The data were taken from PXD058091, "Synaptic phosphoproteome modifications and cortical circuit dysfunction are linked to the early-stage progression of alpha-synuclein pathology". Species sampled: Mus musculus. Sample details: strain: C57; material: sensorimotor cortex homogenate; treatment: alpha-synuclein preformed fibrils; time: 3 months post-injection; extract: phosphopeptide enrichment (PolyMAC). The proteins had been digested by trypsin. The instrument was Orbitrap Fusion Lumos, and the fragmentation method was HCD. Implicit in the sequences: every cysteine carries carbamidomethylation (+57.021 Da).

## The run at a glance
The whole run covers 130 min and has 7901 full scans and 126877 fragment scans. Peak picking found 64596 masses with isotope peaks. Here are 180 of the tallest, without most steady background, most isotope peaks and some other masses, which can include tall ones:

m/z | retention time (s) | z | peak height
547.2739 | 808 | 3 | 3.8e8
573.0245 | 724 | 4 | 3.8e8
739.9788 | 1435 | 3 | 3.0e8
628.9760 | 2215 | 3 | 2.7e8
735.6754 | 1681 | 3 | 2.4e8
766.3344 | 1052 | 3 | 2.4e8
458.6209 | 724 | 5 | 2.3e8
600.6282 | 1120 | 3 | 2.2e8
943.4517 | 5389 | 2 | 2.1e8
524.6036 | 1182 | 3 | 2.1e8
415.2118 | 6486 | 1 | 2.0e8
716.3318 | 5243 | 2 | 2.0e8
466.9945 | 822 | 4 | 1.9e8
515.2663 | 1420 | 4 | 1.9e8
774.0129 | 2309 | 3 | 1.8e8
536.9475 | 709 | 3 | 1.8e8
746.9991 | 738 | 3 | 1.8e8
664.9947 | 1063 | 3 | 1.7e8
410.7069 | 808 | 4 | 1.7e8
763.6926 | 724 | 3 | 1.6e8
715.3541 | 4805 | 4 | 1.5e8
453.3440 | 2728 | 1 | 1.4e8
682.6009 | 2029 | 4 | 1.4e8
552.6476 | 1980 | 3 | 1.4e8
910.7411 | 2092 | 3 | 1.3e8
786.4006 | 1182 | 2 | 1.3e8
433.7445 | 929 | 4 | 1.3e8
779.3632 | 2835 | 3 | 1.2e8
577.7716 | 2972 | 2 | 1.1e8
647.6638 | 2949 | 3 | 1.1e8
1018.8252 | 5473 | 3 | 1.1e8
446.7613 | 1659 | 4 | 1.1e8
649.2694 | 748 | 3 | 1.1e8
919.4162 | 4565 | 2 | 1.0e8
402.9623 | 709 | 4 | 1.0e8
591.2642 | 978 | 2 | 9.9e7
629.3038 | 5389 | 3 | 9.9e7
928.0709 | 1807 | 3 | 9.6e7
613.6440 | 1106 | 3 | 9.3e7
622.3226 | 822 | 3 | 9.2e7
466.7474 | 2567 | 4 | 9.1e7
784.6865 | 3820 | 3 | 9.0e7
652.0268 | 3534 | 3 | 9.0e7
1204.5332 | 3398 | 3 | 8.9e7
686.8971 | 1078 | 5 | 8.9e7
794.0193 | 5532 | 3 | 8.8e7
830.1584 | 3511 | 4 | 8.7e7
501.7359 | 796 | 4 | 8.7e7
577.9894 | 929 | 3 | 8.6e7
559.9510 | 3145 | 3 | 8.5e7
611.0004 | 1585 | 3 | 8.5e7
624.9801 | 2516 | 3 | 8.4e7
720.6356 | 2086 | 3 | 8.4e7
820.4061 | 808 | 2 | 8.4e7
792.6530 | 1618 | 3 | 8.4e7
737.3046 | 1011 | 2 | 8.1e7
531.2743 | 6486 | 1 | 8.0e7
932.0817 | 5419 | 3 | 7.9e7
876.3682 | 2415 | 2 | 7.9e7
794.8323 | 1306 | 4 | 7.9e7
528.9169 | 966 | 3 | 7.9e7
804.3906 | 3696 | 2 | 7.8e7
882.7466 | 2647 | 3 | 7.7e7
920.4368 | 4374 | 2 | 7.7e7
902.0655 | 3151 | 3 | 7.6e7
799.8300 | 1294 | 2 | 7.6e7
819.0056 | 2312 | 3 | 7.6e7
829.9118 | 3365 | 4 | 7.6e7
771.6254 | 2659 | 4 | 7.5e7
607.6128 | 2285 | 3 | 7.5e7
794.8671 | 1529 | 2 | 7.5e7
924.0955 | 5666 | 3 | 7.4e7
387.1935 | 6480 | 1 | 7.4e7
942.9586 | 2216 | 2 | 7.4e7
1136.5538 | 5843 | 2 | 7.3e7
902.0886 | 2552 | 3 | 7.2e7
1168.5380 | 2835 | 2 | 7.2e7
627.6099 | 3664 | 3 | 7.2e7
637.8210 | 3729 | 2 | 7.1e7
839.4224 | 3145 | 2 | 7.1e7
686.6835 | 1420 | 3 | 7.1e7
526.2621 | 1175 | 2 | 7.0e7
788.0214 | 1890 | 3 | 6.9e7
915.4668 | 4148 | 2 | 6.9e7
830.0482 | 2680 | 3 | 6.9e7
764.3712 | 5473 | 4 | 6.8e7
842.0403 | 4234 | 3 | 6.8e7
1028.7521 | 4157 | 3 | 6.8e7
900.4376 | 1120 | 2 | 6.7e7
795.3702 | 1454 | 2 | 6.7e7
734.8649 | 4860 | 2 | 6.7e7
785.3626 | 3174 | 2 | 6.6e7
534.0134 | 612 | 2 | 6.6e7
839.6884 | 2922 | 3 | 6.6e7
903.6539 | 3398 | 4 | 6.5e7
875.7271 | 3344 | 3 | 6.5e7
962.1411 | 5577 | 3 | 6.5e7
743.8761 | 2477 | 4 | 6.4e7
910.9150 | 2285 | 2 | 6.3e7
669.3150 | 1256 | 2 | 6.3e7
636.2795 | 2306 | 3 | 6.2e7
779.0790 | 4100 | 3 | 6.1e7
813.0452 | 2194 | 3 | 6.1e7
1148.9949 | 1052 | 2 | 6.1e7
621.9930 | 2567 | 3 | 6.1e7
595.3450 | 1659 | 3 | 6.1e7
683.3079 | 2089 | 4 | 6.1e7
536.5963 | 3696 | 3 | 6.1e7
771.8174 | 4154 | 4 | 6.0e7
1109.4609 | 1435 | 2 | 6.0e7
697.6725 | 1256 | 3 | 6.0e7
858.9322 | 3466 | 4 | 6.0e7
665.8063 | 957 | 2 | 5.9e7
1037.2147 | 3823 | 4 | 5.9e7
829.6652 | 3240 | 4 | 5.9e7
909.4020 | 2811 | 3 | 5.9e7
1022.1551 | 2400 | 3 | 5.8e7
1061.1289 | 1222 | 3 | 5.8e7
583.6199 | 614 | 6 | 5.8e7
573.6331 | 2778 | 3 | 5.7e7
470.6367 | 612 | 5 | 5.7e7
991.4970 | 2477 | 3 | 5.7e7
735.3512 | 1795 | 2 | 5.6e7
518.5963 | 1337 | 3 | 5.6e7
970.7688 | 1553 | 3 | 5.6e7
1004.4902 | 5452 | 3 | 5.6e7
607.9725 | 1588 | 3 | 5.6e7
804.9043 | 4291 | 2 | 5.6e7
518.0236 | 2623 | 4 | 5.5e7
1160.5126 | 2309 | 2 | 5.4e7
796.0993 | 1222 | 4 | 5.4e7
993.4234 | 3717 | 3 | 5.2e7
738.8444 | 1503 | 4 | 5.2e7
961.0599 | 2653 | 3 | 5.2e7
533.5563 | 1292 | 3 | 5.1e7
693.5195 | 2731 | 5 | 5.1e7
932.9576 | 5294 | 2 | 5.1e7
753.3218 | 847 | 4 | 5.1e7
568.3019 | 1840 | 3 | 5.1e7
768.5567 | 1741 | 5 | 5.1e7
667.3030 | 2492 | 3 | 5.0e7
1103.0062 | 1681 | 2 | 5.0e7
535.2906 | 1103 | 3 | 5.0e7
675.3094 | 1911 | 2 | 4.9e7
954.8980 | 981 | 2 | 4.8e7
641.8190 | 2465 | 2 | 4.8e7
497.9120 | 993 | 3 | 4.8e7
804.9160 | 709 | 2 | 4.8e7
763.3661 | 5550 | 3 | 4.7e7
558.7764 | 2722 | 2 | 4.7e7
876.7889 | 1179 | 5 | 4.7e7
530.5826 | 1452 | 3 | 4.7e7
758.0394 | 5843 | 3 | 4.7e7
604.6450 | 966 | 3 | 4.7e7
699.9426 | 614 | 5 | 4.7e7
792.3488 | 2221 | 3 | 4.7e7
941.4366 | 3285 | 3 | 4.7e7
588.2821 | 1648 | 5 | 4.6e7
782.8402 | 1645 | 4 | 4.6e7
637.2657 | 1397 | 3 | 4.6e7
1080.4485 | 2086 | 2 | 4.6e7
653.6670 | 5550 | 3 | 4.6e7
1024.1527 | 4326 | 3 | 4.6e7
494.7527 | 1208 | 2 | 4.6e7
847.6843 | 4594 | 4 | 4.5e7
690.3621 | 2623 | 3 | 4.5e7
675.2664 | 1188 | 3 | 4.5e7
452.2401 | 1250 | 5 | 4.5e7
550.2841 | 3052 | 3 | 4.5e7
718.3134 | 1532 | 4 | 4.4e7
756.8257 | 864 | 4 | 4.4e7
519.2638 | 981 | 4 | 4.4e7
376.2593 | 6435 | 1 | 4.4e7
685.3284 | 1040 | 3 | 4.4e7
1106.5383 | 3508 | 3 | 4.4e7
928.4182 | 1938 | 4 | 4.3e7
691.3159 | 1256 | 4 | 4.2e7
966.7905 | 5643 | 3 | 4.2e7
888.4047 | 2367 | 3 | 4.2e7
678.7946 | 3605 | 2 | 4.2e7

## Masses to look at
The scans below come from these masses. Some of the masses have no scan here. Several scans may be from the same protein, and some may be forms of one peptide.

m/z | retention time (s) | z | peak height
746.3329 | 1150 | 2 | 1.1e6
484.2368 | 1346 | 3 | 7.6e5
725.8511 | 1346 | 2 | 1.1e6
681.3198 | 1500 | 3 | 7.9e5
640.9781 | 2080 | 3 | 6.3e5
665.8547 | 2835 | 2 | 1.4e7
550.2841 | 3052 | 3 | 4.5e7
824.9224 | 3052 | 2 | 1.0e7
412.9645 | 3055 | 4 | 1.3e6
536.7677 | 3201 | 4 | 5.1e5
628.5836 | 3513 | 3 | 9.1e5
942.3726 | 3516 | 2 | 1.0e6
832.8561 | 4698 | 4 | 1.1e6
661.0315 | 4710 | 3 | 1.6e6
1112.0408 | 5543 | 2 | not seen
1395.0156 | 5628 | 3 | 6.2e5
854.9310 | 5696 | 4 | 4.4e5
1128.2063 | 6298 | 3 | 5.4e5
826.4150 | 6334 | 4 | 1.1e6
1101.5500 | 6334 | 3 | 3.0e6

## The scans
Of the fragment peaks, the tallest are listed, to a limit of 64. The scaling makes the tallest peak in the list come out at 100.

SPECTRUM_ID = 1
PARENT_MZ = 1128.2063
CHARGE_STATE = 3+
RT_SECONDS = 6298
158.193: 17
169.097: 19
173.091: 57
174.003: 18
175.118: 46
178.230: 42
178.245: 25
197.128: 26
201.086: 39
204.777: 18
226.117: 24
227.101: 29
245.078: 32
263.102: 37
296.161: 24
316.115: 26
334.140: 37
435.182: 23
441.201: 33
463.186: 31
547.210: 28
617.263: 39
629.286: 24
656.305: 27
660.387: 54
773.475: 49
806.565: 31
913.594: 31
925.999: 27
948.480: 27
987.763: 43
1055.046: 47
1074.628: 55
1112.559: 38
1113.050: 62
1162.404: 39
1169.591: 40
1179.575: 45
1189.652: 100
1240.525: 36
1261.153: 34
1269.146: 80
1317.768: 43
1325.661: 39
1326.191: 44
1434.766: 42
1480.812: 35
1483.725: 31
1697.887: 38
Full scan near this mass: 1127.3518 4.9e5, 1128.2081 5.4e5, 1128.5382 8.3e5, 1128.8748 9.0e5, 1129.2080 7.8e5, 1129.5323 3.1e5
What it could be: {"TAFDEAIAELDTLS(+79.97)EESYKDSTLIMQLLR": 0.40, "TAFDEAIAELDT(+79.97)LSEESYKDSTLIMQLLR": 0.30, "TAFDEAIAELDTLSEES(+79.97)YKDSTLIMQLLR": 0.15}
From: 14-3-3 protein zeta/delta (Ywhaz, P63101)
Peaks accounted for, taking the likeliest candidate: b2 173.091 | y1 175.118 | internal EA 201.086 | internal DE 245.078 | internal FD 263.102 | internal DEA 316.115 | internal AFD 334.140 | b4 435.182 | b6-18 617.263 | y5 660.387 | y6 773.475 | y18-98^2+ 1055.046 | y9 1074.628 | y19-98^2+ 1112.559 | y10 1189.652 | b22-17^2+ 1240.525 | y22-98^2+ 1269.146 | y11 1317.768 | y23-98^2+ 1325.661 | y12 1480.812

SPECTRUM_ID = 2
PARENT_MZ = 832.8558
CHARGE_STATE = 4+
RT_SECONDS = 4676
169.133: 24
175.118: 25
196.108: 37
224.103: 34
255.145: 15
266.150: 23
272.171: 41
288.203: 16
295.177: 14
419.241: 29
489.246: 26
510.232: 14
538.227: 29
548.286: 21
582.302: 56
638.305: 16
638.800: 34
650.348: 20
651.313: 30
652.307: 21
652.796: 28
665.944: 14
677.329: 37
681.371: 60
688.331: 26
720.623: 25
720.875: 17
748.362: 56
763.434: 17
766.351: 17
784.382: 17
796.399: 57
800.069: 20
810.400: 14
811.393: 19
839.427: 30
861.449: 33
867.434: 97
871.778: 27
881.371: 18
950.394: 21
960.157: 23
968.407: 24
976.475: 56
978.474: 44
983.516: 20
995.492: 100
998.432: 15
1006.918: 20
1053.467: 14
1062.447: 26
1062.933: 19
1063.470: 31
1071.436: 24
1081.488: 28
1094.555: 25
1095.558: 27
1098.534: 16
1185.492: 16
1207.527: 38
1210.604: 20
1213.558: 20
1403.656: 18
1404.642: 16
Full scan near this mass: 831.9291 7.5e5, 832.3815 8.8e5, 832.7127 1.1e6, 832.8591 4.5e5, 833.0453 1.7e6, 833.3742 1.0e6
What it could be: {"EAGHGS(+79.97)DKEDISRDTEGMDEIDLAEMELR": 0.70, "EAGHGSDKEDIS(+79.97)RDTEGMDEIDLAEMELR": 0.15, "EAGHGSDKEDISRDT(+79.97)EGMDEIDLAEMELR": 0.10}
From: Plasma membrane calcium-transporting ATPase 4 (Atp2b4, Q6Q477)
Peaks accounted for, taking the likeliest candidate: y1 175.118 | y2 288.203 | y4 548.286 | y5 677.329 | y6 748.362 | y7 861.449 | y8 976.475 | b19-98^2+ 1006.918 | b20-98^2+ 1071.436 | b22-98^2+ 1185.492

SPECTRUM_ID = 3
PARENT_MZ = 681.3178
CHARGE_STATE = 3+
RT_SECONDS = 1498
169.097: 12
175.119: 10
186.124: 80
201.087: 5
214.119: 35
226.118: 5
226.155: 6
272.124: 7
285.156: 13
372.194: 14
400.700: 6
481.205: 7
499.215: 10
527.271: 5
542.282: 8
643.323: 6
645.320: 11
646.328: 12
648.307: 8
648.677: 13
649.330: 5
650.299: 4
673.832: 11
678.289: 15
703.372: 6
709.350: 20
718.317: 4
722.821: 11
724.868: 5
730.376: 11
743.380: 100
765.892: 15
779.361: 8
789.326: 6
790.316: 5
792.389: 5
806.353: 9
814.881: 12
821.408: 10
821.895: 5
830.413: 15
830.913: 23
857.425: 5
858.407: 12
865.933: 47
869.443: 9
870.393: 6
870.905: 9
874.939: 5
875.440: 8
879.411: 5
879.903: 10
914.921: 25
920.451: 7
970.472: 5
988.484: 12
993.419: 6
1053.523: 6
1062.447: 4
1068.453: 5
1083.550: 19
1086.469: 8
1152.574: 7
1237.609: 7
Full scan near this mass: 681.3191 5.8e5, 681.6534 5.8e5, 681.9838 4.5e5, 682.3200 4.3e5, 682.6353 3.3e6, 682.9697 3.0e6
What it could be: {"NVAEALGHS(+79.97)PKDPGGGGGSVR": 0.99}
From: Interferon regulatory factor 2-binding protein 1 (Irf2bp1, Q8R3Y8)
Peaks accounted for: y1 175.119 | a2 186.124 | internal AE 201.087 | b2 214.119 | internal PK 226.155 | internal AEA 272.124 | b3 285.156 | y9^2+ 372.194 | y12^2+ 542.282 | y14-98^2+ 645.320 | y8 646.328 | y15-98^2+ 673.832 | b14-18^2+ 718.317 | y15^2+ 722.821 | y16-98^2+ 730.376 | y9 743.380 | y17-98^2+ 765.892 | y16^2+ 779.361 | y17^2+ 814.881 | y18-98^2+ 830.413 | y18-98^2+ iso1 830.913 | y10 858.407 | y19-98^2+ 865.933 | y18-18^2+ 870.393 | y18^2+ 879.411 | y19^2+ 914.921 | y12 1083.550 | y13-98 1152.574

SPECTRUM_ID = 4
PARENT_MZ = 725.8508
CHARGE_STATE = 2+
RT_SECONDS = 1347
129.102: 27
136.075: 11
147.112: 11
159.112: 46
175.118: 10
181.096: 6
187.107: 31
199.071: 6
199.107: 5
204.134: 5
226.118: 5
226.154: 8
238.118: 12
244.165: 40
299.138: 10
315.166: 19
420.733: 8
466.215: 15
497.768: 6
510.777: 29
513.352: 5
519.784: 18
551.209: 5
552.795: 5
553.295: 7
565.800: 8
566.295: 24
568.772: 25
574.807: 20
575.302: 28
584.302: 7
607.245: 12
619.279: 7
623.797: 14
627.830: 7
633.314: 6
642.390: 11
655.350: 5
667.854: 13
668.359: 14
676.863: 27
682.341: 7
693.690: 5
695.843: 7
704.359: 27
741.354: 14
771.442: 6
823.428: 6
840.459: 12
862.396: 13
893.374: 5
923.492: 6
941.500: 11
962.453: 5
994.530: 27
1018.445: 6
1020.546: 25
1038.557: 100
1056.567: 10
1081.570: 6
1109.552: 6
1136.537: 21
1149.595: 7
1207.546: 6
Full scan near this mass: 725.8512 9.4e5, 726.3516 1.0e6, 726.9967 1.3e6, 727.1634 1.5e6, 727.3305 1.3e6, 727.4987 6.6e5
What it could be: {"SVQPTS(+79.97)EERIPK": 0.98}
From: Isoform 3 of Septin-9 (Septin9, Q80UG5-3) (or a close relative)
Peaks accounted for: y1-18 129.102 | y1 147.112 | a2 159.112 | internal PT-18 181.096 | b2 187.107 | internal PT 199.107 | internal QP 226.118 | y2-18 226.154 | y2 244.165 | b3 315.166 | y7-98^2+ 420.733 | y4 513.352 | y9-98^2+ 519.784 | y9^2+ 568.772 | y10-18^2+ 623.797 | y5 642.390 | parent-98^2+ 676.863 | y11^2+ 682.341 | y6 771.442 | y7-98 840.459 | y8-98 941.500 | y9-98 1038.557 | b10-98 1109.552 | y9 1136.537 | b10 1207.546

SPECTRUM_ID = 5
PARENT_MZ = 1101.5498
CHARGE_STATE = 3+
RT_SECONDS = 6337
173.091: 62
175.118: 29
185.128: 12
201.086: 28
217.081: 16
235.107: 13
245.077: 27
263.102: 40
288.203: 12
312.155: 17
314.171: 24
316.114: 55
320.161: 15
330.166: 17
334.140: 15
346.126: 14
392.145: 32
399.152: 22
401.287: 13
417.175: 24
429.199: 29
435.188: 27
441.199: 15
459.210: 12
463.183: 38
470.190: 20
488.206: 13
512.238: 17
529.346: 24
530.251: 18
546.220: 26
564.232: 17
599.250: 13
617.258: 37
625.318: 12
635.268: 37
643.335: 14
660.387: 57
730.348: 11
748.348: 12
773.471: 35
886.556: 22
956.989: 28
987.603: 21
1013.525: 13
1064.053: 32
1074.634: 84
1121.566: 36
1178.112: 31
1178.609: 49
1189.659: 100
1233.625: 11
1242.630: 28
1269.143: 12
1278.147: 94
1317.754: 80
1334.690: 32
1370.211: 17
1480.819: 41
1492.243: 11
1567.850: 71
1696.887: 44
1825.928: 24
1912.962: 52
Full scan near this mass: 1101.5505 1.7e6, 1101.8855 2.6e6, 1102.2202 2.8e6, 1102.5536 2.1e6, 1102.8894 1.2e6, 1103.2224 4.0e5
What it could be: {"TAFDEAIAELDTLSEESYKDSTLIMQLLR": 0.99}
From: 14-3-3 protein zeta/delta (Ywhaz, P63101)
Peaks accounted for: b2 173.091 | y1 175.118 | internal AI 185.128 | internal EA 201.086 | internal DT 217.081 | internal FD-28 235.107 | internal DE 245.077 | internal FD 263.102 | y2 288.203 | internal LDT-18 312.155 | internal EAI 314.171 | internal DEA 316.114 | b3 320.161 | internal LDT 330.166 | internal AFD 334.140 | internal SEE 346.126 | internal FDE 392.145 | y3 401.287 | b4-18 417.175 | internal DEAI 429.199 | b4 435.188 | internal ELDT 459.210 | internal AFDE 463.183 | y4 529.346 | b5-18 546.220 | b5 564.232 | b6-18 617.258 | b6 635.268 | y5 660.387 | b7-18 730.348 | b7 748.348 | y6 773.471 | y7 886.556 | y16^2+ 956.989 | y8 987.603 | y17^2+ 1013.525 | y18^2+ 1064.053 | y9 1074.634 | y19^2+ 1121.566 | y20^2+ 1178.112 | y20^2+ iso1 1178.609 | y10 1189.659 | y21-18^2+ 1233.625 | y21^2+ 1242.630 | y22-18^2+ 1269.143 | y22^2+ 1278.147 | y11 1317.754 | y23^2+ 1334.690 | y24^2+ 1370.211 | y12 1480.819 | y26^2+ 1492.243 | y13 1567.850 | y14 1696.887 | y15 1825.928 | y16 1912.962

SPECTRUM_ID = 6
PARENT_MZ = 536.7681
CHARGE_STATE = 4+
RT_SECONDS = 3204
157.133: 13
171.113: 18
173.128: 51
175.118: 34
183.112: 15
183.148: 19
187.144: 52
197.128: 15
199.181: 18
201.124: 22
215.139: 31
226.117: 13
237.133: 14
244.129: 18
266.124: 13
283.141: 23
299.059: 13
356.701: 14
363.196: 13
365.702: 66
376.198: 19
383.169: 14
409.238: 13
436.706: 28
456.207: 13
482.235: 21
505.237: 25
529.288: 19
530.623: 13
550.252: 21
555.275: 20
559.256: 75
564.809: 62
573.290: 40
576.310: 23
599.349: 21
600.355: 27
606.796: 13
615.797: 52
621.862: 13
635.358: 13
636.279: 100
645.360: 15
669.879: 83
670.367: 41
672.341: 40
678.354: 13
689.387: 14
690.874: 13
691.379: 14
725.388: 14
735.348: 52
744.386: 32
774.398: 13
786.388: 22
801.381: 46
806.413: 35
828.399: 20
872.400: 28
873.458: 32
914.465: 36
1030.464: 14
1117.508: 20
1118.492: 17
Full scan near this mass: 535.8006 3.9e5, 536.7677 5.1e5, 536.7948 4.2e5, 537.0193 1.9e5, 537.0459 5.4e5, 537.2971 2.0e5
What it could be: {"TLDKDPMLLSGTHVMEGSGR": 0.99}
From: Plasma membrane calcium-transporting ATPase 4 (Atp2b4, Q6Q477)
Peaks accounted for: internal LS-28 173.128 | y1 175.118 | internal LS-18 183.112 | a2 187.144 | b2-18 197.128 | internal LS 201.124 | b2 215.139 | internal HV 237.133 | internal DK 244.129 | y4 376.198 | internal SGTH 383.169 | y8^2+ 436.706 | internal DKDP 456.207 | y5 505.237 | y11-18^2+ 550.252 | b5-18 555.275 | y11^2+ 559.256 | b5 573.290 | y12-18^2+ 606.796 | y12^2+ 615.797 | y6 636.279 | y13^2+ 672.341 | y7 735.348 | y15^2+ 786.388 | b7 801.381 | y8 872.400 | b8 914.465 | y10 1030.464 | y11 1117.508

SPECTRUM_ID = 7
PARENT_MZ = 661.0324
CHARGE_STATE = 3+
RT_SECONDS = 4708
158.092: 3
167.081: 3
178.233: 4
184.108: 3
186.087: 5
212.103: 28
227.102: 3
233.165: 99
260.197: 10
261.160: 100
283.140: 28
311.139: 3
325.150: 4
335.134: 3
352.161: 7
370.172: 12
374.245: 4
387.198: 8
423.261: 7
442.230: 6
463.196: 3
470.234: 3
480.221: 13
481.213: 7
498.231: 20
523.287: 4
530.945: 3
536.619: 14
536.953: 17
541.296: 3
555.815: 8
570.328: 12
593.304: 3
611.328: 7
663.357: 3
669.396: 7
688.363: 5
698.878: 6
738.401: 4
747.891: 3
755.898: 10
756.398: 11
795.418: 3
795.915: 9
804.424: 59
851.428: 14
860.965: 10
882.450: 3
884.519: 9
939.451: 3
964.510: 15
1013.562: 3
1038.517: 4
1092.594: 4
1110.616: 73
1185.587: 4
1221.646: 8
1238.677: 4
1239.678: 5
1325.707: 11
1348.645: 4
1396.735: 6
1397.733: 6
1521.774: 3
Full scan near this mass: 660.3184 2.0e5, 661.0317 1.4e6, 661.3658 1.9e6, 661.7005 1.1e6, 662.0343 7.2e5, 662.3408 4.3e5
What it could be: {"FLIPNASQPESKVFYLK": 0.99}
From: 14-3-3 protein zeta/delta (Ywhaz, P63101)
Peaks accounted for: internal NA-28 158.092 | internal PN-28 184.108 | internal NA 186.087 | internal PN 212.103 | internal PE 227.102 | a2 233.165 | y2 260.197 | b2 261.160 | internal PNA 283.140 | internal FY 311.139 | internal PNAS 370.172 | b3 374.245 | y3 423.261 | internal PESK 442.230 | internal PNASQ 498.231 | internal VFYL 523.287 | y14^3+ 536.619 | y14^3+ iso1 536.953 | internal PESKV 541.296 | y9^2+ 555.815 | y4 570.328 | y10-17^2+ 611.328 | y11^2+ 663.357 | y5 669.396 | internal PESKVF 688.363 | y12^2+ 698.878 | y13^2+ 755.898 | y13^2+ iso1 756.398 | y14-18^2+ 795.418 | y14-17^2+ 795.915 | y14^2+ 804.424 | y15^2+ 860.965 | y7 884.519 | y8 1013.562 | y9 1110.616 | y10-17 1221.646 | y10 1238.677 | y10 iso1 1239.678 | y11 1325.707 | y12 1396.735 | y12 iso1 1397.733

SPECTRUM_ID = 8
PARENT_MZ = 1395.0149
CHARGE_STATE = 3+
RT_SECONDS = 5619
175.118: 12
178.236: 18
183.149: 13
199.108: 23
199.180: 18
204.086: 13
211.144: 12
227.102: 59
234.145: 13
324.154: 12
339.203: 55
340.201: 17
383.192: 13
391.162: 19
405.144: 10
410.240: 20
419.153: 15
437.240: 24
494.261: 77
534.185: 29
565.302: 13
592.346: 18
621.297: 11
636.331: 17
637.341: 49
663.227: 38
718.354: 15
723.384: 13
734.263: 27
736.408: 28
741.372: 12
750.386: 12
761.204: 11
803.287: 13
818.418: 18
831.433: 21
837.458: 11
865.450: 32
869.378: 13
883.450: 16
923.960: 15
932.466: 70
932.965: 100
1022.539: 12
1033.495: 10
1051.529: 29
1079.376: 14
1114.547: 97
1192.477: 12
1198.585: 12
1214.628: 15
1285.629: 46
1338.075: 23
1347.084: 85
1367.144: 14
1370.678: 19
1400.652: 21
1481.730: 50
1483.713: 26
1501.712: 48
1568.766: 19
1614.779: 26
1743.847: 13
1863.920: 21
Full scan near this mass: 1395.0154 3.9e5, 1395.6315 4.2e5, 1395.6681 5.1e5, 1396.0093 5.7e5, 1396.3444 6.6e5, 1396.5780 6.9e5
What it could be: {"LLPEPLQASLWS(+79.97)PSAVCGMTTPPTSPGNVPADLSHPYSK": 0.55, "LLPEPLQAS(+79.97)LWSPSAVCGMTTPPTSPGNVPADLSHPYSK": 0.20, "LLPEPLQASLWSPS(+79.97)AVCGMTTPPTSPGNVPADLSHPYSK": 0.10, "LLPEPLQASLWSPSAVCGMTT(+79.97)PPTSPGNVPADLSHPYSK": 0.05}
From: Hamartin (Tsc1, Q9EP53)
Peaks accounted for, taking the likeliest candidate: y3^2+ 199.108 | a2 199.180 | y2 234.145 | internal PEP 324.154 | internal PLQ 339.203 | internal PPTS 383.192 | internal GMTT 391.162 | internal PLQA 410.240 | internal LPEP 437.240 | y4 494.261 | internal PADLSH 621.297 | internal PEPLQA 636.331 | y6 718.354 | y14^2+ 741.372 | y7 831.433 | y18-17^2+ 923.960 | y18^2+ 932.466 | y18^2+ iso1 932.965 | y10 1114.547 | y14 1481.730 | y15 1568.766 | y18 1863.920

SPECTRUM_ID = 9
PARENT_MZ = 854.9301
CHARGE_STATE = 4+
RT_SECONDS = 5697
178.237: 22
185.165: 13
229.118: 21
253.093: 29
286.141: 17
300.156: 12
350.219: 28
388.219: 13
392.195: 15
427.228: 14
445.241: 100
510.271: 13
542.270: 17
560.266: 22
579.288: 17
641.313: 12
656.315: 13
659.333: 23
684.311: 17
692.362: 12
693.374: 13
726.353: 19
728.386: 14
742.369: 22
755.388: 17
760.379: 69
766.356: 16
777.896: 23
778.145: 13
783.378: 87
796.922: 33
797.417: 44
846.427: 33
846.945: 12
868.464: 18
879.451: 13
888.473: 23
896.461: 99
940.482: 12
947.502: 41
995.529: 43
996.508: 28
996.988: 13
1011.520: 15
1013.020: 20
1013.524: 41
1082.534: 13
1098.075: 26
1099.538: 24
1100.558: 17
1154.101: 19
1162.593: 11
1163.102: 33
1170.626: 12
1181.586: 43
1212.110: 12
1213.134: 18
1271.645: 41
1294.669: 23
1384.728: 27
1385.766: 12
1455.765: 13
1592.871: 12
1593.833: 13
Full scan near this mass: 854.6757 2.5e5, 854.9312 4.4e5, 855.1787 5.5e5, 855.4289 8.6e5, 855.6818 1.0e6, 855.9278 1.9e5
What it could be: {"VIHDNFGIVEGLMTTVHAITAT(+79.97)QKTVDGPSGK": 0.75, "VIHDNFGIVEGLMTTVHAIT(+79.97)ATQKTVDGPSGK": 0.20}
From: Glyceraldehyde-3-phosphate dehydrogenase (Gapdh, P16858)
Peaks accounted for, taking the likeliest candidate: a2 185.165 | internal VE 229.118 | internal HD 253.093 | internal VEG 286.141 | internal EGL 300.156 | b3 350.219 | y4 388.219 | b7^2+ 392.195 | y5-18 427.228 | y5 445.241 | y6 560.266 | b5 579.288 | y7-18 641.313 | y7 659.333 | b6 726.353 | y15-98^2+ 728.386 | y8-18 742.369 | y8 760.379 | b7-17 766.356 | b7 783.378 | y16-98^2+ 796.922 | y16-98^2+ iso1 797.417 | a8 868.464 | b8-17 879.451 | y9 888.473 | b8 896.461 | y19-98^2+ 947.502 | b9 995.529 | y19^2+ 996.508 | y20-98^2+ 1013.020 | y20-98^2+ iso1 1013.524 | y22-98^2+ 1098.075 | y23-98^2+ 1162.593 | y12-98 1170.626 | b11 1181.586 | y24-98^2+ 1212.110 | y13-98 1271.645 | b12 1294.669 | y14-98 1384.728 | y15-98 1455.765

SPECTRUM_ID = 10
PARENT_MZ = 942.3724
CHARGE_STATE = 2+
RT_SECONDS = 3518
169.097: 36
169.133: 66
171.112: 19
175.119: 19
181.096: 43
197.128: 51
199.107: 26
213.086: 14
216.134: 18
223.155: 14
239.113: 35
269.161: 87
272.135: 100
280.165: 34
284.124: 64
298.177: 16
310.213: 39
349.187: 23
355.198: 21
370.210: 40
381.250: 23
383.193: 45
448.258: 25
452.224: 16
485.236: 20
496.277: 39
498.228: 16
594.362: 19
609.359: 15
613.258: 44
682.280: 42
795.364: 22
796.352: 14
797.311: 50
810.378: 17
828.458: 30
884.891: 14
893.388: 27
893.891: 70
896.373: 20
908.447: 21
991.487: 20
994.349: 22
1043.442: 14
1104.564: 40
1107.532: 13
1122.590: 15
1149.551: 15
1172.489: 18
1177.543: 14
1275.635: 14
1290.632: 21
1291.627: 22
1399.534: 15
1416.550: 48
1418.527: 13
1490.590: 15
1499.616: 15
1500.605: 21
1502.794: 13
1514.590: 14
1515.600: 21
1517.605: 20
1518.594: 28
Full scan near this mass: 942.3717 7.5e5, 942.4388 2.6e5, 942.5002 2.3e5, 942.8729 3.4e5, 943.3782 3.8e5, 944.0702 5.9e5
What it could be: {"RDPEDS(+79.97)DVFEEDTHL": 0.99}
From: Podocalyxin-like protein 2 (Podxl2, Q8CAE9)
Peaks accounted for: y2 269.161 | b2 272.135 | y3 370.210 | y4 485.236 | b4 498.228 | b5 613.258 | b6-98 682.280 | b7-98 797.311 | parent-98^2+ 893.388 | b8-98 896.373 | b8 994.349 | b9-98 1043.442 | b10-98 1172.489 | b12-98 1416.550 | b13-98 1517.605

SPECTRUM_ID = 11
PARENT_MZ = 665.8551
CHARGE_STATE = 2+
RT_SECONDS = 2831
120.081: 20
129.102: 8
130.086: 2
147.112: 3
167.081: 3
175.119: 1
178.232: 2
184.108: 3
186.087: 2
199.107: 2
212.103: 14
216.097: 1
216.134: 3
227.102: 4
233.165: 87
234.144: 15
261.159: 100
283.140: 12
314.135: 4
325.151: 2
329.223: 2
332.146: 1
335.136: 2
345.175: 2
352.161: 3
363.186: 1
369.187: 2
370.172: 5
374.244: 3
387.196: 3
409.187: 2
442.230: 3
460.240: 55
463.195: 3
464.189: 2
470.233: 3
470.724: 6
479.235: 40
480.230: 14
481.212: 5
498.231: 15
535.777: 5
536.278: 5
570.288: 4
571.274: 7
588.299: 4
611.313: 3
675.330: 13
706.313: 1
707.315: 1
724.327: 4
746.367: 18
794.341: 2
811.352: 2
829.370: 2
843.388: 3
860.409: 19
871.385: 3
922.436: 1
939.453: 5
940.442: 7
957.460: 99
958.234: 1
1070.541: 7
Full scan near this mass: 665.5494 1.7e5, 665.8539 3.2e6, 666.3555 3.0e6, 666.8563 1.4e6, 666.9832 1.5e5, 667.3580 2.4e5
Against scan 7, this peptide measures about 650.38 Da lighter. The peaks in common include scan 7's b2 and b3. Moved by the same mass: that scan's y7 to 234.144 (y2 here), y8 to 363.186 (y3 here), y9 to 460.240 (y4 here), y10 to 588.299 (y5 here), y11 to 675.330 (y6 here).
What it could be: {"FLIPNASQPESK": 0.99}
From: 14-3-3 protein zeta/delta (Ywhaz, P63101)
Peaks accounted for: Imm-F 120.081 | y1-18 129.102 | y1-17 130.086 | y1 147.112 | internal PN-28 184.108 | internal NA 186.087 | internal PE-28 199.107 | internal PN 212.103 | internal SQ 216.097 | y2-18 216.134 | internal PE 227.102 | a2 233.165 | y2 234.144 | b2 261.159 | internal PNA 283.140 | internal PES 314.135 | y3-18 345.175 | y3 363.186 | internal PNAS 370.172 | b3 374.244 | y4-18 442.230 | y4 460.240 | y9-18^2+ 470.233 | y9-17^2+ 470.724 | y9^2+ 479.235 | internal PNASQ 498.231 | y10^2+ 535.777 | y10^2+ iso1 536.278 | y5-18 570.288 | y5-17 571.274 | y5 588.299 | y6 675.330 | y7 746.367 | y8-17 843.388 | y8 860.409 | y9-18 939.453 | y9-17 940.442 | y9 957.460 | y10 1070.541

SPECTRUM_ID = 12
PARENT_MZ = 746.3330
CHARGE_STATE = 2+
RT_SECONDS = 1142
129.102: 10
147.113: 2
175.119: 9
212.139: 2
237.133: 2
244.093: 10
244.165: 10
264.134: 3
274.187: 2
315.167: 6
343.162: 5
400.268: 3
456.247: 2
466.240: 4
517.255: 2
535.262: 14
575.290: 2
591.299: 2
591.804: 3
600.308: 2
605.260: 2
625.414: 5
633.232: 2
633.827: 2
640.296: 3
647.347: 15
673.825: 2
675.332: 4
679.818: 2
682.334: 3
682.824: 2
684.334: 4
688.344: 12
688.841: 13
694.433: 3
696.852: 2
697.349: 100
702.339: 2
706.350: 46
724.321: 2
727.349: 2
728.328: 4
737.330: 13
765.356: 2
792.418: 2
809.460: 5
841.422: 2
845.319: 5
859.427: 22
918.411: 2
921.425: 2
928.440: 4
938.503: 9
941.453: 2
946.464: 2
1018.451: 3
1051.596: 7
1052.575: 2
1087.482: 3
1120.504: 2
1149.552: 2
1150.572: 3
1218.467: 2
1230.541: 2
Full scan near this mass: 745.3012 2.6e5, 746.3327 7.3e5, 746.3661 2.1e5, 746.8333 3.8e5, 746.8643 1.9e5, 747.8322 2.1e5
What it could be: {"(-17.03)-QTPRS(+79.97)PDSTANVR": 0.98}
From: SLIT-ROBO Rho GTPase-activating protein 2 (Srgap2, Q91Z67)
Peaks accounted for: y1 175.119 | y2 274.187 | b4 466.240 | b5-98 535.262 | y11-98^2+ 591.299 | y11-98^2+ iso1 591.804 | b5 633.232 | y11^2+ 640.296 | y6 647.347 | parent-98^2+ 697.349 | parent-18^2+ 737.330 | y8-18 841.422 | b7 845.319 | y8 859.427 | y9-98 928.440 | b11-98 1120.504 | b11 1218.467

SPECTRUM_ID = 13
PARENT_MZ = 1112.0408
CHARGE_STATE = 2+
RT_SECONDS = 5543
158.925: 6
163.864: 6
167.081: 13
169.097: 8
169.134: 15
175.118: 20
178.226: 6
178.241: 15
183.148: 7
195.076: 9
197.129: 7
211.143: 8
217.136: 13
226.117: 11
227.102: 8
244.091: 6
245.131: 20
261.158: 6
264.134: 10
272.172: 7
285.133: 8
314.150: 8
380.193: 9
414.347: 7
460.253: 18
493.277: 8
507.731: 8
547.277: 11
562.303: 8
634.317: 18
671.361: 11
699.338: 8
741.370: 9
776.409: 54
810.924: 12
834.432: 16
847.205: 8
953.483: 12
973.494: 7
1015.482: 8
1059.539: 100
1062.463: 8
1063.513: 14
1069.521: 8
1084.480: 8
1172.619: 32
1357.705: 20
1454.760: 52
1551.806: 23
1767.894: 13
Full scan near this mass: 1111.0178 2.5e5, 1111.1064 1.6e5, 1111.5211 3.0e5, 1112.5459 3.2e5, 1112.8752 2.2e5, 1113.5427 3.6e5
What it could be: {"LMLFS(+79.97)PPGQLPQSLSSPSTR": 0.90}
From: Hamartin (Tsc1, Q9EP53)
Peaks accounted for: y1 175.118 | internal LP-28 183.148 | internal LP 211.143 | a2 217.136 | internal PQ 226.117 | b2 245.131 | internal LF 261.158 | internal PPGQ 380.193 | y4 460.253 | internal PPGQL 493.277 | y5 547.277 | y6 634.317 | b6-98 671.361 | y15^2+ 776.409 | y16-98^2+ 810.924 | y8 834.432 | b9-98 953.483 | y10 1059.539 | y11 1172.619 | y13 1357.705 | y14 1454.760 | y15 1551.806 | y17-98 1767.894

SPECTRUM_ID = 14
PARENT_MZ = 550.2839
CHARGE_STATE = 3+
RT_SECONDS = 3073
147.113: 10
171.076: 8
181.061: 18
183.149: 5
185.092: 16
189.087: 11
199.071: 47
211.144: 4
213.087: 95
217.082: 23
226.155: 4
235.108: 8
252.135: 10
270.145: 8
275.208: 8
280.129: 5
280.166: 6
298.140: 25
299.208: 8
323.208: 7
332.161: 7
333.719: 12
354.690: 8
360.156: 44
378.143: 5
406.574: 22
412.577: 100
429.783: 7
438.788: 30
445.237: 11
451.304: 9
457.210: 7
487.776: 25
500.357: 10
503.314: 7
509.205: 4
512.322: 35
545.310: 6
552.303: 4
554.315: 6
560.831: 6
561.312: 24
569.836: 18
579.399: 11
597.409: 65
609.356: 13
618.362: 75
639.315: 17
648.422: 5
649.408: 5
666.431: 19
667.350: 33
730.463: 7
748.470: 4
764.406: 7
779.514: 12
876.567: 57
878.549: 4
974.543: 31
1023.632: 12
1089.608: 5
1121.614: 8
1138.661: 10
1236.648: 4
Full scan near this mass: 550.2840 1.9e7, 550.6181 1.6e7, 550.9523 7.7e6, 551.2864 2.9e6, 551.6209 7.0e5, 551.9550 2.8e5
What it could be: {"ESVPDFPLS(+79.97)PPKKK": 0.99}
From: Stathmin (Stmn1, P54227)
Peaks accounted for: y1 147.113 | internal PL-28 183.149 | internal PD-28 185.092 | a2 189.087 | b2-18 199.071 | internal PL 211.144 | internal PD 213.087 | b2 217.082 | internal PK 226.155 | y2 275.208 | b3-18 298.140 | y5^2+ 299.208 | internal PPK 323.208 | y6-98^2+ 333.719 | internal PDF 360.156 | internal PLS(+79.97) 378.143 | y8-98^2+ 438.788 | y11^3+ 445.237 | internal PPKK 451.304 | internal PDFP 457.210 | y8^2+ 487.776 | y4 500.357 | y9-98^2+ 512.322 | y9-18^2+ 552.303 | y9^2+ 561.312 | y10-98^2+ 569.836 | y5 597.409 | y11-98^2+ 618.362 | y6-98 666.431 | y11^2+ 667.350 | y6 764.406 | y7-98 779.514 | y8-98 876.567 | y8 974.543 | y9-98 1023.632 | y9 1121.614 | y10-98 1138.661 | y10 1236.648

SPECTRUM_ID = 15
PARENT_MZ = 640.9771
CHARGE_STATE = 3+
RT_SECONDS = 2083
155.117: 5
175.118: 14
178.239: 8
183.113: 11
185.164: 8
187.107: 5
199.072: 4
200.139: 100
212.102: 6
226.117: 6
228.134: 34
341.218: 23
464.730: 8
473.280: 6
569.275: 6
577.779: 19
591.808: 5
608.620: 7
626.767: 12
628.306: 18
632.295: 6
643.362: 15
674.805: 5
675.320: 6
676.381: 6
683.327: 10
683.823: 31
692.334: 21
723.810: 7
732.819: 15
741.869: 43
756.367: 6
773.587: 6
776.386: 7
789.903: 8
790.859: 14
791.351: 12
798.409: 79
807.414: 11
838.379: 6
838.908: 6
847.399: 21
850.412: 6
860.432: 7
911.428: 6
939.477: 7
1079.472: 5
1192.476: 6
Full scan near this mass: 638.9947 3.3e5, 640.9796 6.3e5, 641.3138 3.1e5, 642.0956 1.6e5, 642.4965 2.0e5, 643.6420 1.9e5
What it could be: {"NILVQTPESES(+79.97)PQSRR": 0.80, "NILVQTPES(+79.97)ESPQSRR": 0.20}
From: E3 ubiquitin-protein ligase TRIM9 (Trim9, Q8C7M3)
Peaks accounted for, taking the likeliest candidate: y1 175.118 | a2 200.139 | internal PQ 226.117 | b2 228.134 | b3 341.218 | y8-98^2+ 464.730 | y10-98^2+ 577.779 | y10^2+ 626.767 | y11-98^2+ 628.306 | y5 643.362 | y12-98^2+ 692.334 | y13-98^2+ 741.869 | y13^2+ 790.859 | y14-98^2+ 798.409 | y14^2+ 847.399

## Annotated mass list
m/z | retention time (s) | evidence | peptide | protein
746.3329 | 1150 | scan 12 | (-17.03)-QTPRS(+79.97)PDSTANVR | Srgap2
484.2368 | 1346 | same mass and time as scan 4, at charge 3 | SVQPTS(+79.97)EERIPK | Septin9 (or a close relative)
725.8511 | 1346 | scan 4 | SVQPTS(+79.97)EERIPK | Septin9 (or a close relative)
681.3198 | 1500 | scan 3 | NVAEALGHS(+79.97)PKDPGGGGGSVR | Irf2bp1
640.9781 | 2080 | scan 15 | NILVQTPESES(+79.97)PQSRR (site uncertain) | Trim9
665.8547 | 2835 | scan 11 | FLIPNASQPESK | Ywhaz
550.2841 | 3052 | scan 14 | ESVPDFPLS(+79.97)PPKKK | Stmn1
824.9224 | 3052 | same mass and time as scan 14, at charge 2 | ESVPDFPLS(+79.97)PPKKK | Stmn1
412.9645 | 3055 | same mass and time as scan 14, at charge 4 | ESVPDFPLS(+79.97)PPKKK | Stmn1
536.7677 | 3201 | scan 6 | TLDKDPMLLSGTHVMEGSGR | Atp2b4
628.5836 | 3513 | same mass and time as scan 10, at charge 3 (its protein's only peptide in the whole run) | RDPEDS(+79.97)DVFEEDTHL | Podxl2 (rests on one peptide)
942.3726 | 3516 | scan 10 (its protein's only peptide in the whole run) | RDPEDS(+79.97)DVFEEDTHL | Podxl2 (rests on one peptide)
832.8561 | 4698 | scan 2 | EAGHGS(+79.97)DKEDISRDTEGMDEIDLAEMELR (site uncertain) | Atp2b4
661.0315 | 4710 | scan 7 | FLIPNASQPESKVFYLK | Ywhaz
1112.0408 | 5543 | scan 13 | LMLFS(+79.97)PPGQLPQSLSSPSTR | Tsc1
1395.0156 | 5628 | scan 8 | LLPEPLQASLWS(+79.97)PSAVCGMTTPPTSPGNVPADLSHPYSK (site uncertain) | Tsc1
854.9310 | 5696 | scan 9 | VIHDNFGIVEGLMTTVHAITAT(+79.97)QKTVDGPSGK (site uncertain) | Gapdh
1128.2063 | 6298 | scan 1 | TAFDEAIAELDTLS(+79.97)EESYKDSTLIMQLLR (site uncertain) | Ywhaz
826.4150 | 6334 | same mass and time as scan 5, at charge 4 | TAFDEAIAELDTLSEESYKDSTLIMQLLR | Ywhaz
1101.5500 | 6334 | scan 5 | TAFDEAIAELDTLSEESYKDSTLIMQLLR | Ywhaz

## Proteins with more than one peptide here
- Scans 1, 5, 7 and 11: 3 peptides of 14-3-3 protein zeta/delta (Ywhaz, P63101). These scans cover residues 104-120 and 194-222 of its 245 residues.
- Scans 2 and 6: 2 peptides of Plasma membrane calcium-transporting ATPase 4 (Atp2b4, Q6Q477). These scans cover residues 249-268 and 1060-1088 of its 1205 residues.
- Scans 8 and 13: 2 peptides of Hamartin (Tsc1, Q9EP53). These scans cover residues 317-375 of its 1161 residues.